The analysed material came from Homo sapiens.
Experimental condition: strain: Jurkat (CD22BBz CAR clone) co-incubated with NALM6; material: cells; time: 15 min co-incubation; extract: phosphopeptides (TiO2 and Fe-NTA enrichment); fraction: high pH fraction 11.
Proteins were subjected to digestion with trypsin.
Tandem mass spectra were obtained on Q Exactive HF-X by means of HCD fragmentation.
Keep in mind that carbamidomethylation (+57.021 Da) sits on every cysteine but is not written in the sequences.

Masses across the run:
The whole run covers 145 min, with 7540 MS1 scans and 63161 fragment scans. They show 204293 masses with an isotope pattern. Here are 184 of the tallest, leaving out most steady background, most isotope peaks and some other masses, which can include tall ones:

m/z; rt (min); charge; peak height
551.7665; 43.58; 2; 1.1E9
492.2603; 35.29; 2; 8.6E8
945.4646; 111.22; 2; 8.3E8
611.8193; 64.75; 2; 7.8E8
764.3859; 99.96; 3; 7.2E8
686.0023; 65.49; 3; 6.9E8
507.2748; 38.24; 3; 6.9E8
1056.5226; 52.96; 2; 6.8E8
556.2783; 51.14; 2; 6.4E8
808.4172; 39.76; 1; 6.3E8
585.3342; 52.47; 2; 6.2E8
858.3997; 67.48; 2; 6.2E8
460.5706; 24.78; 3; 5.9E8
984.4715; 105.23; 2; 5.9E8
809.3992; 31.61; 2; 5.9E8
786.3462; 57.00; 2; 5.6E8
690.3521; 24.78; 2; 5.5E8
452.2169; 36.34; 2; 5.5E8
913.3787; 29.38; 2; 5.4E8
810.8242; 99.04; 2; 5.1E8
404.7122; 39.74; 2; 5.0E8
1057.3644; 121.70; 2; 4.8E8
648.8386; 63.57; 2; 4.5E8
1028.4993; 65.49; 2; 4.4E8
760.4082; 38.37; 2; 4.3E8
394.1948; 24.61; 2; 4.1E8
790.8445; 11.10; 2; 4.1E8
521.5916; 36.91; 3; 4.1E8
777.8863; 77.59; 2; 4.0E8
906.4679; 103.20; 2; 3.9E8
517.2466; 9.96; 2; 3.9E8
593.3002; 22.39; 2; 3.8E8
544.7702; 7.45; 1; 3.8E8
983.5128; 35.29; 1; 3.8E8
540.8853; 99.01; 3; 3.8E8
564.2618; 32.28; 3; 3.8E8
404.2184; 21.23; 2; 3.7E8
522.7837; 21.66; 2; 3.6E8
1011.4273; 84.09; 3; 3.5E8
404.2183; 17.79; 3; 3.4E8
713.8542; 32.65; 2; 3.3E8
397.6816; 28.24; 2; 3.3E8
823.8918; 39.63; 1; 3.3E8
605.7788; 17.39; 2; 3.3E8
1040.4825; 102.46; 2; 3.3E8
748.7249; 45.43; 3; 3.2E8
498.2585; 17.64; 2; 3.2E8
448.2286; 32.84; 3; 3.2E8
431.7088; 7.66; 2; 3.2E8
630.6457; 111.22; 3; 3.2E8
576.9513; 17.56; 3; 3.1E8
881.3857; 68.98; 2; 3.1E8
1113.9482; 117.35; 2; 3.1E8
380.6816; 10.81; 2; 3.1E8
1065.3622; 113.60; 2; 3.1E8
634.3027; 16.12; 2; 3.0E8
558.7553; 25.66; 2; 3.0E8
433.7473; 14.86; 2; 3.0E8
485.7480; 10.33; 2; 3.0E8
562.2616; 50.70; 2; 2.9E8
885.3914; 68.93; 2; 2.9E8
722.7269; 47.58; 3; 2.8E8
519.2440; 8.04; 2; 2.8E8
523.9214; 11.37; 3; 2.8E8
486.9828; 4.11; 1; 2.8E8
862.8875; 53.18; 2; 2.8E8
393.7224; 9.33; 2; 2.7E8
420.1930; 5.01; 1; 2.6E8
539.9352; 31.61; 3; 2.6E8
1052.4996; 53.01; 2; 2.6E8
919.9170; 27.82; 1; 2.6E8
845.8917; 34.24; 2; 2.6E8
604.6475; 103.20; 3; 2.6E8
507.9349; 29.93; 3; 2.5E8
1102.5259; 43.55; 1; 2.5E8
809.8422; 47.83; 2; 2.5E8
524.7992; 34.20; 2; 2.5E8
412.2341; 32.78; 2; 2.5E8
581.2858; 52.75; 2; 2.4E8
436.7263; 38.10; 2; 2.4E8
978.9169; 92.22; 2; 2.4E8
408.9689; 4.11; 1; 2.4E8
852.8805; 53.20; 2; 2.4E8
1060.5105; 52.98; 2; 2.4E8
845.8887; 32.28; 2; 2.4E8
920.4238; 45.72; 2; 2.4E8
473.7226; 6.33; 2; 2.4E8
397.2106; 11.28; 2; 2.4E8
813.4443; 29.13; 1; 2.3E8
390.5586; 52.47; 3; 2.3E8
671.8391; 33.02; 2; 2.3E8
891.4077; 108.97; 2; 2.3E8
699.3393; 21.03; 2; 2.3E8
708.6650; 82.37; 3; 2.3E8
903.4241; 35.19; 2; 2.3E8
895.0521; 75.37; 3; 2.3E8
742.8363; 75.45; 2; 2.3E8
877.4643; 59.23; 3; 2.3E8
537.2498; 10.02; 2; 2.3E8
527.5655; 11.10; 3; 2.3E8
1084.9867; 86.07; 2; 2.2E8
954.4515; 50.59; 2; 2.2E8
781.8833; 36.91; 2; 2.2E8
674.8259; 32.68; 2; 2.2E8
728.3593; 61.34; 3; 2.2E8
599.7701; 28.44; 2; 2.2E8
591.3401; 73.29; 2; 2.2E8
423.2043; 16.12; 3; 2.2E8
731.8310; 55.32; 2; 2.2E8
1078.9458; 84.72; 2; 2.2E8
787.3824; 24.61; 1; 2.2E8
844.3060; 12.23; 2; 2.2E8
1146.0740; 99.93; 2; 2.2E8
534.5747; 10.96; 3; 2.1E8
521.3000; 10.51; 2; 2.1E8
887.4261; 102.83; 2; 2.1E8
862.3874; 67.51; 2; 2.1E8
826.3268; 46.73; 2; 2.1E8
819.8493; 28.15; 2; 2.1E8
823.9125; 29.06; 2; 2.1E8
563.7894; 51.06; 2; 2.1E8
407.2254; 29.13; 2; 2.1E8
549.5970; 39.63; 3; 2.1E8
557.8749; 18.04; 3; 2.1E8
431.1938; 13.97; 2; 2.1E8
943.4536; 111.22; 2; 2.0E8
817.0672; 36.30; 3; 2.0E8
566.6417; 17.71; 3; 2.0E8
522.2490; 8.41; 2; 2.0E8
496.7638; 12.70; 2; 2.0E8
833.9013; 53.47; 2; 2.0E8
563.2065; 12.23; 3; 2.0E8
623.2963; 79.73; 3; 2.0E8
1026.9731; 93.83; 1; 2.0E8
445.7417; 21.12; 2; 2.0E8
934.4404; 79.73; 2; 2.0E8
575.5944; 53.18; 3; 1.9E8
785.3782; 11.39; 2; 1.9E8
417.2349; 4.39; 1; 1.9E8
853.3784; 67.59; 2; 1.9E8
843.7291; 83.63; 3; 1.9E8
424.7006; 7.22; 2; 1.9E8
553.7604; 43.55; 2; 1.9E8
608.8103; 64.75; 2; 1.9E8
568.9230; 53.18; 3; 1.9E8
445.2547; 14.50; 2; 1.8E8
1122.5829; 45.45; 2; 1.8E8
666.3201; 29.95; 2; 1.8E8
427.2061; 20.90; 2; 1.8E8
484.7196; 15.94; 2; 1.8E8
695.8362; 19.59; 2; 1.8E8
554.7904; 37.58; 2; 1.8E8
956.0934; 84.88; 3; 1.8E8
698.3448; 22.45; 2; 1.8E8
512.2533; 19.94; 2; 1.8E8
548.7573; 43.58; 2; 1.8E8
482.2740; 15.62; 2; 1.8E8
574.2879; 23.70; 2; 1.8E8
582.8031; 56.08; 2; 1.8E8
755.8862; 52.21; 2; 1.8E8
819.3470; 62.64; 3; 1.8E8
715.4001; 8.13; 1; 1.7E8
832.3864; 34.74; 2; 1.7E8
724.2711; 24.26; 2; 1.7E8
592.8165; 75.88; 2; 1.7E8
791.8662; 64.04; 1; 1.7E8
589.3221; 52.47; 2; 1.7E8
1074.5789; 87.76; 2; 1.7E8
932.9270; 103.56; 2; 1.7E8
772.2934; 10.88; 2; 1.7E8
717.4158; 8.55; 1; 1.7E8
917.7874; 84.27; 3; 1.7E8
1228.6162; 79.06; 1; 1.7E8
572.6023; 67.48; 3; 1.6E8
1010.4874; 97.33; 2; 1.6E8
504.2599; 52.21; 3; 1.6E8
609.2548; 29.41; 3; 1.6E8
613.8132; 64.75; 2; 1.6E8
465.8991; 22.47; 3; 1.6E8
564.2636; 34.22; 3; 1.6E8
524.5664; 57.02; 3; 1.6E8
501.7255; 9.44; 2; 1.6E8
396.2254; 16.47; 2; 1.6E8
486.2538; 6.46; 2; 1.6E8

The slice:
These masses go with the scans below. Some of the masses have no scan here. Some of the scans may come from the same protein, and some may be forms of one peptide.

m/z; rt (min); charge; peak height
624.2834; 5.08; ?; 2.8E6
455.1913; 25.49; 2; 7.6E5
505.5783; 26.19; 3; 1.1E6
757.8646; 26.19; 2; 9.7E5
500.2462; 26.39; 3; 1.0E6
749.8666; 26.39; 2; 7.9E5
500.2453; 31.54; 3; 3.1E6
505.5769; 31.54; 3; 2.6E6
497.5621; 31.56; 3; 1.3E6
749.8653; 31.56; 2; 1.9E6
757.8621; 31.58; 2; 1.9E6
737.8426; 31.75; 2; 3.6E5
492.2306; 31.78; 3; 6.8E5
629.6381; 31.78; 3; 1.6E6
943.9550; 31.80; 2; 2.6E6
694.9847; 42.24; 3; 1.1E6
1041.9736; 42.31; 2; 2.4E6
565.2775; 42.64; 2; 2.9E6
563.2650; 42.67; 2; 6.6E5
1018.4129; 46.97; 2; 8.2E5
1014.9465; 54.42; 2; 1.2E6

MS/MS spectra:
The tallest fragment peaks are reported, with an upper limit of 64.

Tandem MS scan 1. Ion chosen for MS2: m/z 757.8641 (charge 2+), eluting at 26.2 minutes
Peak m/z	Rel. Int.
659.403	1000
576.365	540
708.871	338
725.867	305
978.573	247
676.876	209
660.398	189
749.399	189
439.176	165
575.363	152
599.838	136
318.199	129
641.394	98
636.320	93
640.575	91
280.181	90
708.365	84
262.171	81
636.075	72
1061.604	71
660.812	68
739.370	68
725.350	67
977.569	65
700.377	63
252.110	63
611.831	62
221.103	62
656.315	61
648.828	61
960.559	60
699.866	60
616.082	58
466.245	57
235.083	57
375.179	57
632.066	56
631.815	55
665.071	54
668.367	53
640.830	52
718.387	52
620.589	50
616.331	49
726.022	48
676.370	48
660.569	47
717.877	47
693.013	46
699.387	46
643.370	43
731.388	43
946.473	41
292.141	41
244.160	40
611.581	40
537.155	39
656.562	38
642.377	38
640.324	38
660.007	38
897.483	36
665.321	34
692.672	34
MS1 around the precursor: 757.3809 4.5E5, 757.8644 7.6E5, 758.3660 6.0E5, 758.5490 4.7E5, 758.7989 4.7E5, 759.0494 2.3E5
Marked peaks: 280.181 -> y2 +EK[+4.0251] | 466.245 -> y4 +GE | 749.399 -> y7 +PSV | 978.573 -> y9 +PK[+4.0251] | 648.828 -> y11 2+ +HT[+79.9663] | 537.155 -> b4 | 262.171 -> y2-H2O | 731.388 -> y7-H2O | 960.559 -> y9-H2O | 1061.604 -> y10-H3PO4 | 599.838 -> y11-H3PO4 2+ | 292.141 -> b3-CH4SO | 439.176 -> b4-H3PO4 | 708.871 -> p-H3PO4 2+ | 725.867 -> p-CH4SO 2+
Sequence: AM[+15.9949]HT[+79.9663]PK[+4.0251]PSVGEEK[+4.0251]
Confidence: 0.99

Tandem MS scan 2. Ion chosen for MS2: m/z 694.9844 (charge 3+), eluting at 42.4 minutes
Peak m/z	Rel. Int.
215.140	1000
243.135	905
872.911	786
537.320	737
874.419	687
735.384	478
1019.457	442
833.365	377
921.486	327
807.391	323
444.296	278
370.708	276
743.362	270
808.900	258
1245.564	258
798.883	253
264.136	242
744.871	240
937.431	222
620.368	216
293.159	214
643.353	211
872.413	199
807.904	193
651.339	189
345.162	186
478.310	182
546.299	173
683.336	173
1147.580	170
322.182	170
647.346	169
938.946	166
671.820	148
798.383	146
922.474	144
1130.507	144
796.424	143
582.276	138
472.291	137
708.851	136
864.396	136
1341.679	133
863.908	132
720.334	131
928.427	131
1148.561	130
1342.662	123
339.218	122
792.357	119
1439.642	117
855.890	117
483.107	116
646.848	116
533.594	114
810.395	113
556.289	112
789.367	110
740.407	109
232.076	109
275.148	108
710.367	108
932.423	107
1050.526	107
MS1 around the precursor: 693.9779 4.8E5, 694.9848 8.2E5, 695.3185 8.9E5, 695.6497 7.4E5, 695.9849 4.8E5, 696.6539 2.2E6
Marked peaks: 339.218 -> y3 +STK[+4.0251] | 537.320 -> y5 +PT | 833.365 -> y7 +DT[+79.9663] | 932.423 -> y8 +V | 1019.457 -> y9 +S | 1245.564 -> y11 +PE | 671.820 -> y12 2+ +P | 1439.642 -> y13 +P | 720.334 -> y13 2+ | 345.162 -> b3 +IAC | 735.384 -> y7-H3PO4 | 921.486 -> y9-H3PO4 | 1050.526 -> y10-H3PO4 | 1130.507 -> y10-H2O | 1147.580 -> y11-H3PO4 | 1341.679 -> y13-H3PO4 | 546.299 -> b5-H3PO4 | 643.353 -> b6-H3PO4 | 322.182 -> b6-H3PO4 2+ | 740.407 -> b7-H3PO4 | 370.708 -> b7-H3PO4 2+
Sequence: IACK[+4.0251]S[+79.9663]PPPESVDT[+79.9663]PTSTK[+4.0251]
Confidence: 0.99

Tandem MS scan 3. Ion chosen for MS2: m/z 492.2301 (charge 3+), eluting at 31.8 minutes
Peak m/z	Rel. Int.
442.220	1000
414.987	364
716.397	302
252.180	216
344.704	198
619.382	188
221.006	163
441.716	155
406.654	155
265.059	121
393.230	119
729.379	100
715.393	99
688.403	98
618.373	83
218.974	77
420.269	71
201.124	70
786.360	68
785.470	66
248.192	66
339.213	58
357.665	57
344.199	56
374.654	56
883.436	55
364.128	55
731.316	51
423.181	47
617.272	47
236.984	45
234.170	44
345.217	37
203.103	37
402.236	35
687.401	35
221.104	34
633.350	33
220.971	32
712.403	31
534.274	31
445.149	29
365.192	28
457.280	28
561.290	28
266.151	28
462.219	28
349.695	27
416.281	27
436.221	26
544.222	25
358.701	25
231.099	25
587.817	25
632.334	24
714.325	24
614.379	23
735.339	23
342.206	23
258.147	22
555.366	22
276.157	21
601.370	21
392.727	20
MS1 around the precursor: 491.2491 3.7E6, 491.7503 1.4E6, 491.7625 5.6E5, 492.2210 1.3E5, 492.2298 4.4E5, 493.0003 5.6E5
Marked peaks: 276.157 -> y2 +EK | 203.103 -> y3 2+ +E | 462.219 -> y4 +G | 561.290 -> y5 +V | 632.334 -> y6 +A | 729.379 -> y7 +P | 365.192 -> y7 2+ | 258.147 -> y2-H2O | 587.817 -> y11-H3PO4 2+ | 423.181 -> b4-H3PO4
Sequence: AMHT[+79.9663]PKPAVGEEK
Confidence: 0.90

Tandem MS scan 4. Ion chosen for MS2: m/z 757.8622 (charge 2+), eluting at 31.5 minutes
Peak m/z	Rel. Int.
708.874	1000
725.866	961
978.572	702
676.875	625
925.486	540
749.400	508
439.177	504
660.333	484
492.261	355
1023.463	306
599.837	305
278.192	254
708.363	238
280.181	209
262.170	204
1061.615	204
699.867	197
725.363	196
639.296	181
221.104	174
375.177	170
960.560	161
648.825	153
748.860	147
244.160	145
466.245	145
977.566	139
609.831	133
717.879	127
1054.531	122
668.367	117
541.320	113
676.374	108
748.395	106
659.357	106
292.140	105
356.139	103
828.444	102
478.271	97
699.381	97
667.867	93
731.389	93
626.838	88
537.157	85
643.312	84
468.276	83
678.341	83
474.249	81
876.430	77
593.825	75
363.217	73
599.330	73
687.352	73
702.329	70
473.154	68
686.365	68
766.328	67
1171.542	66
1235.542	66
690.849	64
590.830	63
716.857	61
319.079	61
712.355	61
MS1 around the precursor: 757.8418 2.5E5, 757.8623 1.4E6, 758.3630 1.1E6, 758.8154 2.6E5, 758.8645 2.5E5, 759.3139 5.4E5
The same precursor as scan 1, but 5 min later. Shared peaks include that scan's b4, y2, y4, y7, y9 and y11 2+.
Marked peaks: 280.181 -> y2 +EK[+4.0251] | 466.245 -> y4 +GE | 749.400 -> y7 +PSV | 978.572 -> y9 +PK[+4.0251] | 648.825 -> y11 2+ +HT[+79.9663] | 356.139 -> b3 +AM[+15.9949]H | 537.157 -> b4 +T[+79.9663] | 766.328 -> b6 +PK[+4.0251] | 1235.542 -> b11 | 262.170 -> y2-H2O | 731.389 -> y7-H2O | 960.560 -> y9-H2O | 1061.615 -> y10-H3PO4 | 599.837 -> y11-H3PO4 2+ | 292.140 -> b3-CH4SO | 439.177 -> b4-H3PO4 | 473.154 -> b4-CH4SO | 702.329 -> b6-CH4SO | 1171.542 -> b11-CH4SO | 708.874 -> p-H3PO4 2+ | 725.866 -> p-CH4SO 2+ | 748.860 -> p-H2O 2+
Sequence: AM[+15.9949]HT[+79.9663]PK[+4.0251]PSVGEEK[+4.0251]
Confidence: 0.99

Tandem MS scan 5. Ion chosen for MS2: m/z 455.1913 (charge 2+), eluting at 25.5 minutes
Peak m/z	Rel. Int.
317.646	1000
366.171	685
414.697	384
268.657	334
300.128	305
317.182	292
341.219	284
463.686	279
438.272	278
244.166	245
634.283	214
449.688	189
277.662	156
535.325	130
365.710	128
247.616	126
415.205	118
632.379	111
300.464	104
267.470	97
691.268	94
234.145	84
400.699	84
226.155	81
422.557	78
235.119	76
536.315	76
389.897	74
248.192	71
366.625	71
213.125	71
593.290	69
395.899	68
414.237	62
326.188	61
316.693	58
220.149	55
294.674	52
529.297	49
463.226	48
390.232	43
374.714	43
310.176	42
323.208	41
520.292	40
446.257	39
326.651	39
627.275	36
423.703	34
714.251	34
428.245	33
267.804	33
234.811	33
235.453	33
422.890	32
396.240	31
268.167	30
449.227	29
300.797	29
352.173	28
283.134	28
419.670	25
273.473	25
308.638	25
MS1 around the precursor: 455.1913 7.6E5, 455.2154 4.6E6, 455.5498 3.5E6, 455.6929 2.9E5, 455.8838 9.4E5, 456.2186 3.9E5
Marked peaks: 248.192 -> y2 +PK[+4.0251] | 691.268 -> y5 +M[+15.9949]ES[+79.9663] | 419.670 -> y6 2+ +F | 446.257 -> y4-H3PO4 | 593.290 -> y5-H3PO4
Sequence: AFM[+15.9949]ES[+79.9663]PK[+4.0251]
Confidence: 0.75

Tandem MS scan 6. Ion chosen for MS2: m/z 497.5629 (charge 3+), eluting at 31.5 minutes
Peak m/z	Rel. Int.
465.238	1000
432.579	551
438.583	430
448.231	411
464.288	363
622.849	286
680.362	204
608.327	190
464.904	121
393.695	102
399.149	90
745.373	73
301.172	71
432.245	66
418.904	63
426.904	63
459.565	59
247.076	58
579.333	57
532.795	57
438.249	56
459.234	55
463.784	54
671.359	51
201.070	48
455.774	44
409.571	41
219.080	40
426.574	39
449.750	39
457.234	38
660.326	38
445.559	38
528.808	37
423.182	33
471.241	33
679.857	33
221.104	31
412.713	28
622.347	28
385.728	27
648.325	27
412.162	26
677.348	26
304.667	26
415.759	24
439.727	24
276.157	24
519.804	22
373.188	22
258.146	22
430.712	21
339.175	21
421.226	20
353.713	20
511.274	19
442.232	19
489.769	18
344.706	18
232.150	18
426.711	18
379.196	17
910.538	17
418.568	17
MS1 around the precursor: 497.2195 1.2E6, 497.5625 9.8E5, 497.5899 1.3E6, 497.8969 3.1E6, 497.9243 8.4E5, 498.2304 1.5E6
Marked peaks: 276.157 -> y2 +EK | 648.325 -> y6 | 745.373 -> y7 +P | 373.188 -> y7 2+ | 258.146 -> y2-H2O | 423.182 -> b4-H3PO4 | 464.904 -> p-H3PO4 3+
Sequence: AMHT[+79.9663]PKPSVGEEK
Confidence: 0.90

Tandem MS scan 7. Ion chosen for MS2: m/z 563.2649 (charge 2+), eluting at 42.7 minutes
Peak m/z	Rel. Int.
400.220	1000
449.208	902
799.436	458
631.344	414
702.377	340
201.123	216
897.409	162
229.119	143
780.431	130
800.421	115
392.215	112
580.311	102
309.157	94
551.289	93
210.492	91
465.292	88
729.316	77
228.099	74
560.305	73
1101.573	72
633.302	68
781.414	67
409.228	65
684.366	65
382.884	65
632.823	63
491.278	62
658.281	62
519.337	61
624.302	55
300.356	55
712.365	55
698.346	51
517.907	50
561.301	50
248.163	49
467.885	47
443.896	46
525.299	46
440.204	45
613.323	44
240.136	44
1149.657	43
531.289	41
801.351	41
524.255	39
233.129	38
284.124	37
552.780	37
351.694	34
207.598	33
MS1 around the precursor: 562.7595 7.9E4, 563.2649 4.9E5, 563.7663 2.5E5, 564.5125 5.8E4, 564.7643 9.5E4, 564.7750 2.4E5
Marked peaks: 392.215 -> y4 | 491.278 -> y5 +V | 658.281 -> y6 +S[+79.9663] | 729.316 -> y7 +A | 897.409 -> y9 +PA | 449.208 -> y9 2+ | 229.119 -> b2 +LD | 560.305 -> y6-H3PO4 | 631.344 -> y7-H3PO4 | 702.377 -> y8-H3PO4 | 351.694 -> y8-H3PO4 2+ | 799.436 -> y9-H3PO4 | 400.220 -> y9-H3PO4 2+ | 440.204 -> y9-H2O 2+ | 201.123 -> a2 | 240.136 -> int PAA | 284.124 -> int DPA
Sequence: LDPAAS[+79.9663]VTGSK
Confidence: 0.98

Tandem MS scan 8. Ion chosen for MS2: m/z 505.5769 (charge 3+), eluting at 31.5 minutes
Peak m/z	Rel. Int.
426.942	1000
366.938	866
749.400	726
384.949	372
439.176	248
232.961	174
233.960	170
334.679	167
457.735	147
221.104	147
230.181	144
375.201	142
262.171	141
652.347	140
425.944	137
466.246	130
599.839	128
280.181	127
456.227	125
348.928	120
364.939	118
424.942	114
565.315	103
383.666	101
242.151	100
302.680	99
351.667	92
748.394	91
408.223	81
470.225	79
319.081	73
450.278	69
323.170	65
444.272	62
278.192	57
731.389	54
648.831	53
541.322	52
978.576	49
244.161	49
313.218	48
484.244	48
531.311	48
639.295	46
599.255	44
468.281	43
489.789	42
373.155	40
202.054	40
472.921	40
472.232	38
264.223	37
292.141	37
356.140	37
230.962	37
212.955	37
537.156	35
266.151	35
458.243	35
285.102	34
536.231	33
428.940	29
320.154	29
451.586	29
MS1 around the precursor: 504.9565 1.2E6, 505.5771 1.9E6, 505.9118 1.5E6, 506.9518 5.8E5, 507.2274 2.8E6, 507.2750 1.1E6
Same neutral mass as scan 4, at another charge and at about the same time. Recurring here: scan 4's b3, b4, y2, y4, y7, y9 and y11 2+.
Marked peaks: 280.181 -> y2 +EK[+4.0251] | 466.246 -> y4 +GE | 565.315 -> y5 +V | 652.347 -> y6 +S | 749.400 -> y7 +P | 375.201 -> y7 2+ | 978.576 -> y9 +PK[+4.0251] | 489.789 -> y9 2+ | 648.831 -> y11 2+ +HT[+79.9663] | 356.140 -> b3 +AM[+15.9949]H | 537.156 -> b4 +T[+79.9663] | 383.666 -> b6 2+ +PK[+4.0251] | 262.171 -> y2-H2O | 731.389 -> y7-H2O | 531.311 -> y10-H3PO4 2+ | 599.839 -> y11-H3PO4 2+ | 292.141 -> b3-CH4SO | 439.176 -> b4-H3PO4 | 536.231 -> b5-H3PO4 | 334.679 -> b6-H3PO4 2+ | 472.921 -> p-H3PO4 3+ | 484.244 -> p-CH4SO 3+ | 470.225 -> int PSVGE
Sequence: AM[+15.9949]HT[+79.9663]PK[+4.0251]PSVGEEK[+4.0251]
Confidence: 0.99

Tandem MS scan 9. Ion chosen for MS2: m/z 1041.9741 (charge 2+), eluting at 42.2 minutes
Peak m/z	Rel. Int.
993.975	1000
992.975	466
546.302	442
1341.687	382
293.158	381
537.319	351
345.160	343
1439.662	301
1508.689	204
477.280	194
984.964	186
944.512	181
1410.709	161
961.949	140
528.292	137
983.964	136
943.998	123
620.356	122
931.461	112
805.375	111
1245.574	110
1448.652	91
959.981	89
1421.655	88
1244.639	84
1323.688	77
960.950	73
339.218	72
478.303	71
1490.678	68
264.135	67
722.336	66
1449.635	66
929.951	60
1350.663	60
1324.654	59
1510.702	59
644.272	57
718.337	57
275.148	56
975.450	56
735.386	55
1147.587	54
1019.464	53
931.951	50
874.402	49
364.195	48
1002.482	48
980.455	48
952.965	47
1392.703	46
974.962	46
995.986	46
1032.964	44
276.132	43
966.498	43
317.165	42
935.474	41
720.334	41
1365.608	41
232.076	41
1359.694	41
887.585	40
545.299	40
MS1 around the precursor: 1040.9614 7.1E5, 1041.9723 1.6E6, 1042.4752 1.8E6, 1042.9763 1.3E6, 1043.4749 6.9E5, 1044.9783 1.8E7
Same neutral mass as scan 2, at another charge and at about the same time. The peaks in common include scan 2's b3, y3, y5, y9, y13 and y13 2+.
Marked peaks: 339.218 -> y3 +STK[+4.0251] | 537.319 -> y5 +PT | 718.337 -> y6 +T[+79.9663] | 1019.464 -> y9 +SVD | 1439.662 -> y13 | 720.334 -> y13 2+ | 345.160 -> b3 +IAC | 477.280 -> b4 +K[+4.0251] | 1365.608 -> b12 | 620.356 -> y6-H3PO4 | 735.386 -> y7-H3PO4 | 1147.587 -> y11-H3PO4 | 1244.639 -> y12-H3PO4 | 1341.687 -> y13-H3PO4 | 1421.655 -> y13-H2O | 1508.689 -> y14-H3PO4 | 546.302 -> b5-H3PO4 | 966.498 -> b9-H3PO4 | 1448.652 -> b13-H3PO4 | 317.165 -> a3 | 992.975 -> p-H3PO4 2+ | 1032.964 -> p-H2O 2+ | 232.076 -> int AC | 293.158 -> int CK[+4.0251] | 364.195 -> int ACK[+4.0251]
Sequence: IACK[+4.0251]S[+79.9663]PPPESVDT[+79.9663]PTSTK[+4.0251]
Confidence: 0.99

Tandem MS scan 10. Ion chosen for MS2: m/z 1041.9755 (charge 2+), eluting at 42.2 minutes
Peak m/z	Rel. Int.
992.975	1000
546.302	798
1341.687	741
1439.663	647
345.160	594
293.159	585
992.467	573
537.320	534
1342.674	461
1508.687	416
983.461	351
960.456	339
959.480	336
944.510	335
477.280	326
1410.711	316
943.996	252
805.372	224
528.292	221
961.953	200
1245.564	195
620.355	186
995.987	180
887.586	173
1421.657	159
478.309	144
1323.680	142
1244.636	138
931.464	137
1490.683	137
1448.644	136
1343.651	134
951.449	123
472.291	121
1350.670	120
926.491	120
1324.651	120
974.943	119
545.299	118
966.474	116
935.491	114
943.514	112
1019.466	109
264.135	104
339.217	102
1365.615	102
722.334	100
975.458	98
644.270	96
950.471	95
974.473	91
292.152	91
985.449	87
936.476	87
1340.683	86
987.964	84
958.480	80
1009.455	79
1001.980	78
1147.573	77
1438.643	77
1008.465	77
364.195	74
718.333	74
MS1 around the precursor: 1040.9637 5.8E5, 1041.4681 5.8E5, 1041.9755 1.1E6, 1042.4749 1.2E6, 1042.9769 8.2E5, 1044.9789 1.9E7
The same precursor as scan 9 and at about the same time. The peaks in common include scan 9's b3, b4, b12, y3, y5, y6, y9 and y13.
Marked peaks: 339.217 -> y3 +STK[+4.0251] | 537.320 -> y5 +PT | 718.333 -> y6 +T[+79.9663] | 1019.466 -> y9 +SVD | 1245.564 -> y11 +PE | 1439.663 -> y13 +PP | 345.160 -> b3 +IAC | 477.280 -> b4 +K[+4.0251] | 644.270 -> b5 +S[+79.9663] | 1365.615 -> b12 | 620.355 -> y6-H3PO4 | 1147.573 -> y11-H3PO4 | 1244.636 -> y12-H3PO4 | 1341.687 -> y13-H3PO4 | 1421.657 -> y13-H2O | 1508.687 -> y14-H3PO4 | 546.302 -> b5-H3PO4 | 1448.644 -> b13-H3PO4 | 992.975 -> p-H3PO4 2+ | 293.159 -> int CK[+4.0251] | 364.195 -> int ACK[+4.0251]
Sequence: IACK[+4.0251]S[+79.9663]PPPESVDT[+79.9663]PTSTK[+4.0251]
Confidence: 0.99

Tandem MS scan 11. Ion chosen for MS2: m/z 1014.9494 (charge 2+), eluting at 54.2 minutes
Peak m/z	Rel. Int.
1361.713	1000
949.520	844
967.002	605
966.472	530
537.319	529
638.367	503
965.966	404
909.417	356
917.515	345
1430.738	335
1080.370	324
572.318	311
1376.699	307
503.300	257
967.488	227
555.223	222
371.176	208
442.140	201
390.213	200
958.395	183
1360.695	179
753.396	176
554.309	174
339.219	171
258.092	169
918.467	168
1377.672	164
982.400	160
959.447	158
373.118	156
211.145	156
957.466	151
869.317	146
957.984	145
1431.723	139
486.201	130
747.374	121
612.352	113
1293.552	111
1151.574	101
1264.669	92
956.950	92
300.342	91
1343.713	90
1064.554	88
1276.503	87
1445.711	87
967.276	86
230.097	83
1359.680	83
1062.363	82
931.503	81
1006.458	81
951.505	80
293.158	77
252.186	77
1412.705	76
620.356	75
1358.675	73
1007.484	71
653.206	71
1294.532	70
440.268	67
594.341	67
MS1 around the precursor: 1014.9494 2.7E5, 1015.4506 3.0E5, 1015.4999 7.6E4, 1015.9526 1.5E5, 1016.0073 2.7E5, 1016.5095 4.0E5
Marked peaks: 252.186 -> y2 +TK[+4.0251] | 339.219 -> y3 +S | 440.268 -> y4 +T | 537.319 -> y5 +P | 638.367 -> y6 +T | 753.396 -> y7 +D | 949.520 -> y9 +PV | 1064.554 -> y10 +D | 1151.574 -> y11 +S | 1376.699 -> y13 +PQ | 958.395 -> y17 2+ | 211.145 -> b2 +IP | 371.176 -> b3 +C | 486.201 -> b4 +D | 653.206 -> b5 +S[+79.9663] | 1080.370 -> b9 | 1276.503 -> b11 +PV | 620.356 -> y6-H2O | 931.503 -> y9-H2O | 1358.675 -> y13-H2O | 1359.680 -> y13-NH3 | 1445.711 -> y14-H3PO4 | 909.417 -> y17-H3PO4 2+ | 555.223 -> b5-H3PO4 | 982.400 -> b9-H3PO4 | 1062.363 -> b9-H2O | 1293.552 -> b12-H3PO4 | 965.966 -> p-H3PO4 2+ | 230.097 -> int PC-CO | 258.092 -> int PC | 373.118 -> int PCD | 966.472 -> p-H3PO4 2+ iso1
Sequence: IPCDS[+79.9663]PQSDPVDTPTSTK[+4.0251]
Confidence: 0.99

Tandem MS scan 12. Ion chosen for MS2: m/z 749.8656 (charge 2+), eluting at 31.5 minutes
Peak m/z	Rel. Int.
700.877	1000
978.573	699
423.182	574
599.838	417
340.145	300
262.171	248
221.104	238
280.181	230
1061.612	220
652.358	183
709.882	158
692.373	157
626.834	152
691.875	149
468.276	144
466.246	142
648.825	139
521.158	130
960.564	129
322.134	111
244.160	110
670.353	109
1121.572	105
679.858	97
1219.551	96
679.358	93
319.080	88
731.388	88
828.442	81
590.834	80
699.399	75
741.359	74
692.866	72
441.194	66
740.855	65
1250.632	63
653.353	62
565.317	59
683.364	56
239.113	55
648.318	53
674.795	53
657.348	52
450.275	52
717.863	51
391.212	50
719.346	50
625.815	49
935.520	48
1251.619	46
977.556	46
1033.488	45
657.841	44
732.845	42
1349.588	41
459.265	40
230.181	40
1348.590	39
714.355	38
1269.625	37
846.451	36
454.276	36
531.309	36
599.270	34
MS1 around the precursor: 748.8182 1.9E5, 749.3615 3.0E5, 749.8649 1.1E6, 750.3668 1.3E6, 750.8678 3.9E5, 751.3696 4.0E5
Relative to scan 8, the neutral mass is about 15.99 Da lighter. Recurring here: scan 8's y2, y4, y5, y9 and y11 2+. Moved by the same mass: that scan's b3 to 340.145, b4 to 521.158.
Marked peaks: 280.181 -> y2 +EK[+4.0251] | 466.246 -> y4 +GE | 565.317 -> y5 +V | 978.573 -> y9 | 648.825 -> y11 2+ +HT[+79.9663] | 714.355 -> y12 2+ +M | 340.145 -> b3 +AMH | 521.158 -> b4 +T[+79.9663] | 1033.488 -> b9 | 1219.551 -> b11 +GE | 1348.590 -> b12 +E | 674.795 -> b12 2+ | 262.171 -> y2-H2O | 391.212 -> y3-H2O | 731.388 -> y7-H2O | 960.564 -> y9-H2O | 1061.612 -> y10-H3PO4 | 531.309 -> y10-H3PO4 2+ | 599.838 -> y11-H3PO4 2+ | 322.134 -> b3-H2O | 423.182 -> b4-H3PO4 | 935.520 -> b9-H3PO4 | 1121.572 -> b11-H3PO4 | 625.815 -> b12-H3PO4 2+ | 700.877 -> p-H3PO4 2+ | 740.855 -> p-H2O 2+ | 741.359 -> p-NH3 2+ | 230.181 -> int PK[+4.0251] | 319.080 -> int HT[+79.9663] | 599.270 -> int PSVGEE | 1349.588 -> b12 iso1
Sequence: AMHT[+79.9663]PK[+4.0251]PSVGEEK[+4.0251]
Confidence: 0.99

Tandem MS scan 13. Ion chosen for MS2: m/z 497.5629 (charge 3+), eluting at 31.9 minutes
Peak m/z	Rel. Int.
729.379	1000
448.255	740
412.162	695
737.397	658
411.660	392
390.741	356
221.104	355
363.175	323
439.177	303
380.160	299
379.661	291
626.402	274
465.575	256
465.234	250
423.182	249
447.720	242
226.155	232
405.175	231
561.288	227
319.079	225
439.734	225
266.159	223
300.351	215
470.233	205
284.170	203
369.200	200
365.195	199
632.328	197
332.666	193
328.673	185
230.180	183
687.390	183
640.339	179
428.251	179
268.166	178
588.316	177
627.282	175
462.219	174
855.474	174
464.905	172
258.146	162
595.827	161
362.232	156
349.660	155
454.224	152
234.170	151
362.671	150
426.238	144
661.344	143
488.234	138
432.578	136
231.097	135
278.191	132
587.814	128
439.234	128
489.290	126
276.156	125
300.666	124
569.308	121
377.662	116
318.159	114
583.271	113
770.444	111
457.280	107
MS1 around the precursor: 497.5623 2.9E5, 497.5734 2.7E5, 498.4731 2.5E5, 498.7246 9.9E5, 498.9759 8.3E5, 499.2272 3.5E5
Against scan 3, the neutral mass is about 16.00 Da heavier. Recurring here: that scan's y2, y4, y5, y6, y7 and y7 2+.
Marked peaks: 276.156 -> y2 +EK | 462.219 -> y4 +GE | 561.288 -> y5 +V | 632.328 -> y6 +A | 729.379 -> y7 +P | 365.195 -> y7 2+ | 258.146 -> y2-H2O | 587.814 -> y11-H3PO4 2+ | 439.177 -> b4-H3PO4 | 332.666 -> b6-H3PO4 2+ | 464.905 -> p-H3PO4 3+ | 268.166 -> int PAV | 583.271 -> int PAVGEE | 588.316 -> y11-H3PO4 2+ iso1
Sequence: AM[+15.9949]HT[+79.9663]PKPAVGEEK
Confidence: 0.99

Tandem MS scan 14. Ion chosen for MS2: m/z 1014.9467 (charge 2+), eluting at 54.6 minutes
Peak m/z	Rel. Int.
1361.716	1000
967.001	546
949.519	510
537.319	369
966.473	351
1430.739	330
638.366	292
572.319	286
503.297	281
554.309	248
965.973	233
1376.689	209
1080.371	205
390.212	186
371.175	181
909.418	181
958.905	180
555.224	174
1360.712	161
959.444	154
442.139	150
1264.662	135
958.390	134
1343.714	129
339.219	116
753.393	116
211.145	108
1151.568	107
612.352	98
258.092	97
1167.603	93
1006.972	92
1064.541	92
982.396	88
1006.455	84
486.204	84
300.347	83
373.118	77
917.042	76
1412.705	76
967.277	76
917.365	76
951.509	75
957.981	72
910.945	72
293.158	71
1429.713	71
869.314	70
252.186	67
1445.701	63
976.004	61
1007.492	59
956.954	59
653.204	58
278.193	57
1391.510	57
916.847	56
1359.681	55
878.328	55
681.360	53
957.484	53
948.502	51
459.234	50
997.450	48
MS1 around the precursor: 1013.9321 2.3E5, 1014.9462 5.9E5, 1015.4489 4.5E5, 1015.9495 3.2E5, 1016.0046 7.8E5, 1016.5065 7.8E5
The same precursor as scan 11 and at about the same time. Recurring here: that scan's y5, y6, y7, y9, y10, y11, y13 and y17 2+.
Marked peaks: 252.186 -> y2 +TK[+4.0251] | 339.219 -> y3 +S | 537.319 -> y5 +PT | 638.366 -> y6 +T | 753.393 -> y7 +D | 949.519 -> y9 +PV | 1064.541 -> y10 +D | 1151.568 -> y11 +S | 1376.689 -> y13 +PQ | 958.390 -> y17 2+ | 211.145 -> b2 +IP | 371.175 -> b3 +C | 486.204 -> b4 +D | 653.204 -> b5 +S[+79.9663] | 878.328 -> b7 +PQ | 1080.371 -> b9 +SD | 1391.510 -> b12 +PVD | 1359.681 -> y13-NH3 | 1445.701 -> y14-H3PO4 | 909.418 -> y17-H3PO4 2+ | 555.224 -> b5-H3PO4 | 982.396 -> b9-H3PO4 | 373.118 -> int PCD
Sequence: IPCDS[+79.9663]PQSDPVDTPTSTK[+4.0251]
Confidence: 0.99

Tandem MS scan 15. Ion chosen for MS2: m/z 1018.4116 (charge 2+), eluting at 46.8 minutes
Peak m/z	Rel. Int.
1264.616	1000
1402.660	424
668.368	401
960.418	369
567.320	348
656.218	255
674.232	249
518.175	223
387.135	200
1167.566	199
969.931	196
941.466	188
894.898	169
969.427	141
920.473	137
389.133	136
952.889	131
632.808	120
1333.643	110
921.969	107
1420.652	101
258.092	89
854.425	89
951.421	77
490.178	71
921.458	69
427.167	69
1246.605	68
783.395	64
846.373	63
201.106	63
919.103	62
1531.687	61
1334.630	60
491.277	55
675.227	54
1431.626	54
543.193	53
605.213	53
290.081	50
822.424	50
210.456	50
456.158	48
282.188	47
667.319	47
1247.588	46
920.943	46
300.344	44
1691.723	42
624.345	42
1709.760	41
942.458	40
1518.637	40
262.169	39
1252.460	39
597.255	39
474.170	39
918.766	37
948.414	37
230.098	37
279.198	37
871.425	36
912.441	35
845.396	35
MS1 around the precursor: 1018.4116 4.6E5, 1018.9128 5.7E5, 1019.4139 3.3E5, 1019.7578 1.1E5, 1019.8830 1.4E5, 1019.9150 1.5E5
Marked peaks: 282.188 -> y2 +TR[+6.0201] | 567.320 -> y5 +PTS | 668.368 -> y6 +T | 783.395 -> y7 +D | 854.425 -> y8 +A | 941.466 -> y9 +S | 1167.566 -> y11 +PE | 1264.616 -> y12 +P | 632.808 -> y12 2+ | 1518.637 -> y14 +SS[+79.9663] | 952.889 -> y17 2+ +PCE | 389.133 -> b3 +MPC | 518.175 -> b4 +E | 605.213 -> b5 +S | 1246.605 -> y12-H2O | 1247.588 -> y12-NH3 | 1333.643 -> y13-H3PO4 | 667.319 -> y13-H3PO4 2+ | 674.232 -> b6-H3PO4 | 201.106 -> a2 | 490.178 -> a4 | 969.427 -> p-H3PO4 2+ | 230.098 -> int PC-CO | 258.092 -> int PC | 290.081 -> int CE | 387.135 -> int PCE | 597.255 -> int PPESAD | 969.931 -> p-H3PO4 2+ iso1
Sequence: MPCESS[+79.9663]PPESADTPTSTR[+6.0201]
Confidence: 0.99

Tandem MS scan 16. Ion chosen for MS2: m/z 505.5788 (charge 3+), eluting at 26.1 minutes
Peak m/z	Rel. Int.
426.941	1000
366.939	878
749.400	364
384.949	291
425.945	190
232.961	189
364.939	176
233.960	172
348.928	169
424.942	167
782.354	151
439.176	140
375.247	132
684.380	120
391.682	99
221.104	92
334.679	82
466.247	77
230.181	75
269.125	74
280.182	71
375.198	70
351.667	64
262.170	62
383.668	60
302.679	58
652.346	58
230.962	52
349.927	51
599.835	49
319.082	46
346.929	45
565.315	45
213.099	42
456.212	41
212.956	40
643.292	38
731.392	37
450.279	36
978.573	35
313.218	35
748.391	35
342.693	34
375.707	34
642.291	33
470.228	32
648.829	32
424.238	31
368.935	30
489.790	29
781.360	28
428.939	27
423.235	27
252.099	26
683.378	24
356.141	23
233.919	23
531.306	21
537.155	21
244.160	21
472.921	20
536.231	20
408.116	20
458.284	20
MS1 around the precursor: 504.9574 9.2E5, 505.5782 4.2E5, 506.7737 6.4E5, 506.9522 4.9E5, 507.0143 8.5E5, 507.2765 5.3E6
The same neutral mass as scan 1, at another charge and at about the same time. Recurring here: scan 1's b4, y2, y4, y7, y9 and y11 2+.
Marked peaks: 280.182 -> y2 +EK[+4.0251] | 466.247 -> y4 +GE | 565.315 -> y5 +V | 652.346 -> y6 +S | 749.400 -> y7 +P | 978.573 -> y9 +PK[+4.0251] | 489.790 -> y9 2+ | 648.829 -> y11 2+ +HT[+79.9663] | 356.141 -> b3 +AM[+15.9949]H | 537.155 -> b4 +T[+79.9663] | 383.668 -> b6 2+ +PK[+4.0251] | 262.170 -> y2-H2O | 731.392 -> y7-H2O | 531.306 -> y10-H3PO4 2+ | 599.835 -> y11-H3PO4 2+ | 439.176 -> b4-H3PO4 | 536.231 -> b5-H3PO4 | 334.679 -> b6-H3PO4 2+ | 472.921 -> p-H3PO4 3+ | 470.228 -> int PSVGE
Sequence: AM[+15.9949]HT[+79.9663]PK[+4.0251]PSVGEEK[+4.0251]
Confidence: 0.99

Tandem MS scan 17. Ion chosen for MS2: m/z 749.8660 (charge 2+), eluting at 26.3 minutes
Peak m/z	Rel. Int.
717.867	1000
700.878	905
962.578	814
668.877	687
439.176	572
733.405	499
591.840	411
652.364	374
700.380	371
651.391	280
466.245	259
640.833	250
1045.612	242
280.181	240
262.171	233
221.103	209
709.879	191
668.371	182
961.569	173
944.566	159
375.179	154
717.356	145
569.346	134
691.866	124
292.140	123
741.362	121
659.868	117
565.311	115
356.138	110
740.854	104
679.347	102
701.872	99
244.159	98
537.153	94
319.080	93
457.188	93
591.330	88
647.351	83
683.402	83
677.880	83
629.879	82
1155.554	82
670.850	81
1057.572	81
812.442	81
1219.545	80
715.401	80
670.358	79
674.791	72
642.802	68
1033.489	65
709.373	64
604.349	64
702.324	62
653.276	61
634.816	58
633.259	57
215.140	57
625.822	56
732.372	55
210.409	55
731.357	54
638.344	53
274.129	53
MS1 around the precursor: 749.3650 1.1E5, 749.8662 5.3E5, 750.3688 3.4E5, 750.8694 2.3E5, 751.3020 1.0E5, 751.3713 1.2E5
Marked peaks: 280.181 -> y2 +EK[+4.0251] | 466.245 -> y4 +GE | 565.311 -> y5 +V | 733.405 -> y7 +PA | 962.578 -> y9 +PK[+4.0251] | 640.833 -> y11 2+ +HT[+79.9663] | 356.138 -> b3 +AM[+15.9949]H | 537.153 -> b4 +T[+79.9663] | 1033.489 -> b9 | 1219.545 -> b11 +GE | 674.791 -> b12 2+ +E | 262.171 -> y2-H2O | 715.401 -> y7-H2O | 944.566 -> y9-H2O | 1045.612 -> y10-H3PO4 | 591.840 -> y11-H3PO4 2+ | 292.140 -> b3-CH4SO | 439.176 -> b4-H3PO4 | 702.324 -> b6-CH4SO | 1155.554 -> b11-CH4SO | 625.822 -> b12-H3PO4 2+ | 700.878 -> p-H3PO4 2+ | 717.867 -> p-CH4SO 2+ | 740.854 -> p-H2O 2+ | 741.362 -> p-NH3 2+ | 319.080 -> int HT[+79.9663]
Sequence: AM[+15.9949]HT[+79.9663]PK[+4.0251]PAVGEEK[+4.0251]
Confidence: 0.99

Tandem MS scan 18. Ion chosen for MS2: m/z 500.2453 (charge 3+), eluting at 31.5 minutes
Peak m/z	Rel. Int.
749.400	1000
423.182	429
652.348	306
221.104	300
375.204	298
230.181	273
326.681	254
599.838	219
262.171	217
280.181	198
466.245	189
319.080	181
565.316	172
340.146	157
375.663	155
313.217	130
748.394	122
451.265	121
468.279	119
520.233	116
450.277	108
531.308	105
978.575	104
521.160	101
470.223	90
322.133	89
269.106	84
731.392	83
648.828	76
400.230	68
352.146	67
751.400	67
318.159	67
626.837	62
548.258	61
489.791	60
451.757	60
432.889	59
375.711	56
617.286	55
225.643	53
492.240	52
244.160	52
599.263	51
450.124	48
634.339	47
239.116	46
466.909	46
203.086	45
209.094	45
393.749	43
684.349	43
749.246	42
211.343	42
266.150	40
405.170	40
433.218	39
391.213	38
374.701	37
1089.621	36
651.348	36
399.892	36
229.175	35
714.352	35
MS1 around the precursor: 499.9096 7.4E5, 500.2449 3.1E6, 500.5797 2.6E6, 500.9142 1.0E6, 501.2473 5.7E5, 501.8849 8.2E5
The same neutral mass as scan 12, at another charge and at about the same time. Recurring here: that scan's b3, b4, y2, y4, y5, y9, y11 2+ and y12 2+.
Marked peaks: 280.181 -> y2 +EK[+4.0251] | 466.245 -> y4 +GE | 565.316 -> y5 +V | 652.348 -> y6 +S | 326.681 -> y6 2+ | 749.400 -> y7 +P | 375.204 -> y7 2+ | 978.575 -> y9 +PK[+4.0251] | 489.791 -> y9 2+ | 648.828 -> y11 2+ +HT[+79.9663] | 432.889 -> y11 3+ | 714.352 -> y12 2+ +M | 203.086 -> b2 +AM | 340.146 -> b3 +H | 521.160 -> b4 +T[+79.9663] | 262.171 -> y2-H2O | 391.213 -> y3-H2O | 634.339 -> y6-H2O | 731.392 -> y7-H2O | 531.308 -> y10-H3PO4 2+ | 599.838 -> y11-H3PO4 2+ | 322.133 -> b3-H2O | 423.182 -> b4-H3PO4 | 520.233 -> b5-H3PO4 | 230.181 -> int PK[+4.0251] | 269.106 -> int MH | 319.080 -> int HT[+79.9663] | 450.124 -> int MHT[+79.9663] | 548.258 -> int HT[+79.9663]PK[+4.0251]
Sequence: AMHT[+79.9663]PK[+4.0251]PSVGEEK[+4.0251]
Confidence: 0.99

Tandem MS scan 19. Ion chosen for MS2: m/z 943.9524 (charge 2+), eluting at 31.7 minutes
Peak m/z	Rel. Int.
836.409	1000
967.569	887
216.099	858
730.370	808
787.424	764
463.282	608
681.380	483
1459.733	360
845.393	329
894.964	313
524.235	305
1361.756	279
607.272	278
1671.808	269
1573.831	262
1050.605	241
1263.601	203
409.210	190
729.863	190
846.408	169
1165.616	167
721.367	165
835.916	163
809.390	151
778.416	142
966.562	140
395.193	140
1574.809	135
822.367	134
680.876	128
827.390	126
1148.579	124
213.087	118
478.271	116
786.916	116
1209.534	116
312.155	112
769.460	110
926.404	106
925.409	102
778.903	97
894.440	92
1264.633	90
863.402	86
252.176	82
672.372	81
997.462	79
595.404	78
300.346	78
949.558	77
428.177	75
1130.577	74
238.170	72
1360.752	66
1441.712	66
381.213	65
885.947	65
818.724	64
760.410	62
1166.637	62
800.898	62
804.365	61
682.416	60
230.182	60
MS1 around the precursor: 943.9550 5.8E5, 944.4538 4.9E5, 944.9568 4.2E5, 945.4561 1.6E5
Marked peaks: 238.170 -> y2 +SK[+4.0251] | 463.282 -> y4 +PQ | 595.404 -> y5 +K[+4.0251] | 769.460 -> y7 +SS | 967.569 -> y9 +PT | 1148.579 -> y10 +T[+79.9663] | 1263.601 -> y11 +D | 1459.733 -> y13 +PV | 730.370 -> y13 2+ | 1671.808 -> y15 +PD | 836.409 -> y15 2+ | 216.099 -> b2 +SQ | 428.177 -> b4 +PD | 949.558 -> y9-H2O | 1050.605 -> y10-H3PO4 | 1130.577 -> y10-H2O | 1361.756 -> y13-H3PO4 | 1441.712 -> y13-H2O | 681.380 -> y13-H3PO4 2+ | 721.367 -> y13-H2O 2+ | 1573.831 -> y15-H3PO4 | 787.424 -> y15-H3PO4 2+ | 607.272 -> b6-NH3 | 822.367 -> b8-H3PO4 | 894.964 -> p-H3PO4 2+ | 213.087 -> int PD | 230.182 -> int K[+4.0251]P | 312.155 -> int DPV | 409.210 -> int PDPV | 524.235 -> int PDPVD
Sequence: SQPDPVDT[+79.9663]PTSSK[+4.0251]PQSK[+4.0251]
Confidence: 0.98

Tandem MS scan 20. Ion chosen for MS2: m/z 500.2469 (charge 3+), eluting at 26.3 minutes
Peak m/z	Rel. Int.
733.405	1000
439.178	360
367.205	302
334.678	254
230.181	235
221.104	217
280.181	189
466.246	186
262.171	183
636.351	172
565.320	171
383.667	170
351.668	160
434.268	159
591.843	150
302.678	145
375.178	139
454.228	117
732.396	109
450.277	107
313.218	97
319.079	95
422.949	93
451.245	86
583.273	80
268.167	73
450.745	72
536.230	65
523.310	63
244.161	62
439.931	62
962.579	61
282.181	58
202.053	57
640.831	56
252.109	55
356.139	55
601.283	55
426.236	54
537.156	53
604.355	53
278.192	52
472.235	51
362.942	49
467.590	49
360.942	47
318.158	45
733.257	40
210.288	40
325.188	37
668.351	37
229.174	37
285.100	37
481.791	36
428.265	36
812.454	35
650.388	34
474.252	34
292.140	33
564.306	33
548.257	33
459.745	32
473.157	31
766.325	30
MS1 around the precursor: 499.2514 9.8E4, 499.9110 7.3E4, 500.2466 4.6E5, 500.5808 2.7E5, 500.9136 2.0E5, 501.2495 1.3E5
The same neutral mass as scan 17, at another charge and at about the same time. Shared peaks include scan 17's b3, b4, y2, y4, y5, y7, y9 and y11 2+.
Marked peaks: 280.181 -> y2 +EK[+4.0251] | 466.246 -> y4 +GE | 565.320 -> y5 +V | 636.351 -> y6 +A | 733.405 -> y7 +P | 367.205 -> y7 2+ | 962.579 -> y9 +PK[+4.0251] | 481.791 -> y9 2+ | 640.831 -> y11 2+ +HT[+79.9663] | 356.139 -> b3 +AM[+15.9949]H | 537.156 -> b4 +T[+79.9663] | 766.325 -> b6 +PK[+4.0251] | 383.667 -> b6 2+ | 262.171 -> y2-H2O | 523.310 -> y10-H3PO4 2+ | 591.843 -> y11-H3PO4 2+ | 292.140 -> b3-CH4SO | 439.178 -> b4-H3PO4 | 473.157 -> b4-CH4SO | 536.230 -> b5-H3PO4 | 668.351 -> b6-H3PO4 | 334.678 -> b6-H3PO4 2+ | 467.590 -> p-H3PO4 3+ | 230.181 -> int PK[+4.0251] | 268.167 -> int PAV | 285.100 -> int M[+15.9949]H | 319.079 -> int HT[+79.9663] | 325.188 -> int PAVG | 454.228 -> int PAVGE | 548.257 -> int HT[+79.9663]PK[+4.0251] | 583.273 -> int PAVGEE
Sequence: AM[+15.9949]HT[+79.9663]PK[+4.0251]PAVGEEK[+4.0251]
Confidence: 0.99

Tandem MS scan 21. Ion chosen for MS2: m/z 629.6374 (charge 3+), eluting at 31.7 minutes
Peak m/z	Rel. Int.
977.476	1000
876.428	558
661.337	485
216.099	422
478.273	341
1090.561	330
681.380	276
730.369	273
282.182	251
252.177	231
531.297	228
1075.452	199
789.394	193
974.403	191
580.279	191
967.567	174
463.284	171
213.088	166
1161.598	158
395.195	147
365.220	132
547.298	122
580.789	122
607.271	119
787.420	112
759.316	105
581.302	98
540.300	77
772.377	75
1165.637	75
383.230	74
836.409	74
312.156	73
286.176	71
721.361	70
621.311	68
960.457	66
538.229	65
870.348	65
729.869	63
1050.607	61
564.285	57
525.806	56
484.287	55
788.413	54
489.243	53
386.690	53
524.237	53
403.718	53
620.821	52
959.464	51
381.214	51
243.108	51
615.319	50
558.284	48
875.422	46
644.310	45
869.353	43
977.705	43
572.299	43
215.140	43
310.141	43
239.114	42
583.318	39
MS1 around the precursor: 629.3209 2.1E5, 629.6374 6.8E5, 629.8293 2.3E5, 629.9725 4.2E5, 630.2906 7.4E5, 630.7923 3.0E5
The same neutral mass as scan 19, at another charge and at about the same time. Recurring here: that scan's b2, y4, y9, y13 2+ and y15 2+.
Marked peaks: 463.284 -> y4 | 967.567 -> y9 | 484.287 -> y9 2+ | 730.369 -> y13 2+ | 836.409 -> y15 2+ +PD | 216.099 -> b2 +SQ | 1050.607 -> y10-H3PO4 | 525.806 -> y10-H3PO4 2+ | 1165.637 -> y11-H3PO4 | 583.318 -> y11-H3PO4 2+ | 681.380 -> y13-H3PO4 2+ | 721.361 -> y13-H2O 2+ | 787.420 -> y15-H3PO4 2+ | 607.271 -> b6-NH3 | 310.141 -> int PDP | 312.156 -> int DPV | 524.237 -> int PDPVD
Sequence: SQPDPVDT[+79.9663]PTSSK[+4.0251]PQSK[+4.0251]
Confidence: 0.90

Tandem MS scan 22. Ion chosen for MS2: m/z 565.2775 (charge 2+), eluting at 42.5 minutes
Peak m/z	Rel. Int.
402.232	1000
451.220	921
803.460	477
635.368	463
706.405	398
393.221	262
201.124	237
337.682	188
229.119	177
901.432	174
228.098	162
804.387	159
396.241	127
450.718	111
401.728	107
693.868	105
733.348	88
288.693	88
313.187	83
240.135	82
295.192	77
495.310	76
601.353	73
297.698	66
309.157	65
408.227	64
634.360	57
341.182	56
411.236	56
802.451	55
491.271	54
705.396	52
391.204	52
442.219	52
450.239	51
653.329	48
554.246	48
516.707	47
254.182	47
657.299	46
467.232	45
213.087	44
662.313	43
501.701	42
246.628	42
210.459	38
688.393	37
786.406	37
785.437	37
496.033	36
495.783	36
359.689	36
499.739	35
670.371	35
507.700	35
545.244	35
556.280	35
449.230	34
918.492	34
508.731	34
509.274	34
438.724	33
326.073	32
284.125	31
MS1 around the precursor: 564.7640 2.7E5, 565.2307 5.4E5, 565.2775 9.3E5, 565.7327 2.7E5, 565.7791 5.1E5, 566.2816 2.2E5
Against scan 7, this peptide measures about 4.03 Da heavier. Recurring here: that scan's b2. Moved by the same mass: that scan's y4 to 396.241, y5 to 495.310, y6 to 662.313, y7 to 733.348, y9 to 901.432.
Marked peaks: 295.192 -> y3 +GSK[+4.0251] | 396.241 -> y4 +T | 495.310 -> y5 +V | 662.313 -> y6 +S[+79.9663] | 733.348 -> y7 +A | 804.387 -> y8 +A | 901.432 -> y9 +P | 451.220 -> y9 2+ | 508.731 -> y10 2+ +D | 229.119 -> b2 +LD | 635.368 -> y7-H3PO4 | 706.405 -> y8-H3PO4 | 803.460 -> y9-H3PO4 | 402.232 -> y9-H3PO4 2+ | 442.219 -> y9-H2O 2+ | 918.492 -> y10-H3PO4 | 450.239 -> b5-H2O | 201.124 -> a2 | 556.280 -> p-H2O 2+ | 213.087 -> int DP | 240.135 -> int PAA | 284.125 -> int DPA
Sequence: LDPAAS[+79.9663]VTGSK[+4.0251]
Confidence: 0.99

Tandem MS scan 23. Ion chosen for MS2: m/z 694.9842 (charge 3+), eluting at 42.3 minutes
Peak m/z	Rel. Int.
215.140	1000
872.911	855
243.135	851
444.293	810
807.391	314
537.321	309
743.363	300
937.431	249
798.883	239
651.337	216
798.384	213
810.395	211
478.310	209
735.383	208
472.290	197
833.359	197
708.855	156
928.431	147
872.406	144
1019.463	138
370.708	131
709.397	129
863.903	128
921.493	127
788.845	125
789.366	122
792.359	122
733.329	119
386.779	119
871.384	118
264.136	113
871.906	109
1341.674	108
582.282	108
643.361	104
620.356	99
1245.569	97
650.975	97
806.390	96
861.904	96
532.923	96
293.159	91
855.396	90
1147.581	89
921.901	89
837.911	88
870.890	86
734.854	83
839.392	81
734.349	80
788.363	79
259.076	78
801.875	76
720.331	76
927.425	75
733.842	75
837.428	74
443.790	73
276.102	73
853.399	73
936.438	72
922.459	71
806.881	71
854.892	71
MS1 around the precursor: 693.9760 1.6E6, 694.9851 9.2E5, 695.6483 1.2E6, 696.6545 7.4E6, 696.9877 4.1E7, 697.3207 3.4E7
The same precursor as scan 2 and at about the same time. Recurring here: scan 2's y5, y7, y9, y11 and y13 2+.
Marked peaks: 537.321 -> y5 | 833.359 -> y7 +DT[+79.9663] | 1019.463 -> y9 +SV | 1245.569 -> y11 +PE | 720.331 -> y13 2+ +PP | 620.356 -> y6-H3PO4 | 735.383 -> y7-H3PO4 | 921.493 -> y9-H3PO4 | 1147.581 -> y11-H3PO4 | 1341.674 -> y13-H3PO4 | 936.438 -> y17-H3PO4 2+ | 643.361 -> b6-H3PO4 | 370.708 -> b7-H3PO4 2+
Sequence: IACK[+4.0251]S[+79.9663]PPPESVDT[+79.9663]PTSTK[+4.0251]
Confidence: 0.90

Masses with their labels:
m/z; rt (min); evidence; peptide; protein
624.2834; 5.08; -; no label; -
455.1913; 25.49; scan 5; AFM[+15.9949]ES[+79.9663]PK[+4.0251] (uncertain); MKI67, if the peptide is right
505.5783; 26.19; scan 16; AM[+15.9949]HT[+79.9663]PK[+4.0251]PSVGEEK[+4.0251]; MKI67
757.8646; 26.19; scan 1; AM[+15.9949]HT[+79.9663]PK[+4.0251]PSVGEEK[+4.0251]; MKI67
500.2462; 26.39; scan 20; AM[+15.9949]HT[+79.9663]PK[+4.0251]PAVGEEK[+4.0251]; MKI67
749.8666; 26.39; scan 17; AM[+15.9949]HT[+79.9663]PK[+4.0251]PAVGEEK[+4.0251]; MKI67
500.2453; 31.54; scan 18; AMHT[+79.9663]PK[+4.0251]PSVGEEK[+4.0251]; MKI67
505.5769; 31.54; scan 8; AM[+15.9949]HT[+79.9663]PK[+4.0251]PSVGEEK[+4.0251]; MKI67
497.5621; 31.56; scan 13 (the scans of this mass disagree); AM[+15.9949]HT[+79.9663]PKPAVGEEK; MKI67
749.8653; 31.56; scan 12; AMHT[+79.9663]PK[+4.0251]PSVGEEK[+4.0251]; MKI67
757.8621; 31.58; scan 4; AM[+15.9949]HT[+79.9663]PK[+4.0251]PSVGEEK[+4.0251]; MKI67
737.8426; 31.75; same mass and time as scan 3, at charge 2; AMHT[+79.9663]PKPAVGEEK; MKI67
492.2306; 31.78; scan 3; AMHT[+79.9663]PKPAVGEEK; MKI67
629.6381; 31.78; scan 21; SQPDPVDT[+79.9663]PTSSK[+4.0251]PQSK[+4.0251]; MKI67
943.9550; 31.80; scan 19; SQPDPVDT[+79.9663]PTSSK[+4.0251]PQSK[+4.0251]; MKI67
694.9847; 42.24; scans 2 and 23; IACK[+4.0251]S[+79.9663]PPPESVDT[+79.9663]PTSTK[+4.0251]; MKI67
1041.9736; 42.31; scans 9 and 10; IACK[+4.0251]S[+79.9663]PPPESVDT[+79.9663]PTSTK[+4.0251]; MKI67
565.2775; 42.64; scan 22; LDPAAS[+79.9663]VTGSK[+4.0251]; MKI67
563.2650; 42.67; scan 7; LDPAAS[+79.9663]VTGSK; MKI67
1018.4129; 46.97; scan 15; MPCESS[+79.9663]PPESADTPTSTR[+6.0201]; MKI67
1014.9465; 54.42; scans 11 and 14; IPCDS[+79.9663]PQSDPVDTPTSTK[+4.0251]; MKI67

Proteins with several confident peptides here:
- Scans 1, 2, 3, 4, 6, 7, 8, 9, 10, 11, 12, 13, 14, 15, 16, 17, 18, 19, 20, 21, 22 and 23: 7 peptides of Proliferation marker protein Ki-67 (MKI67, P46013). These scans cover residues 1127-1144, 1249-1266, 1295-1307, 1371-1388, 1442-1452, 1496-1512 and 1781-1793 of its 3256 residues. Scan 5 may belong here too.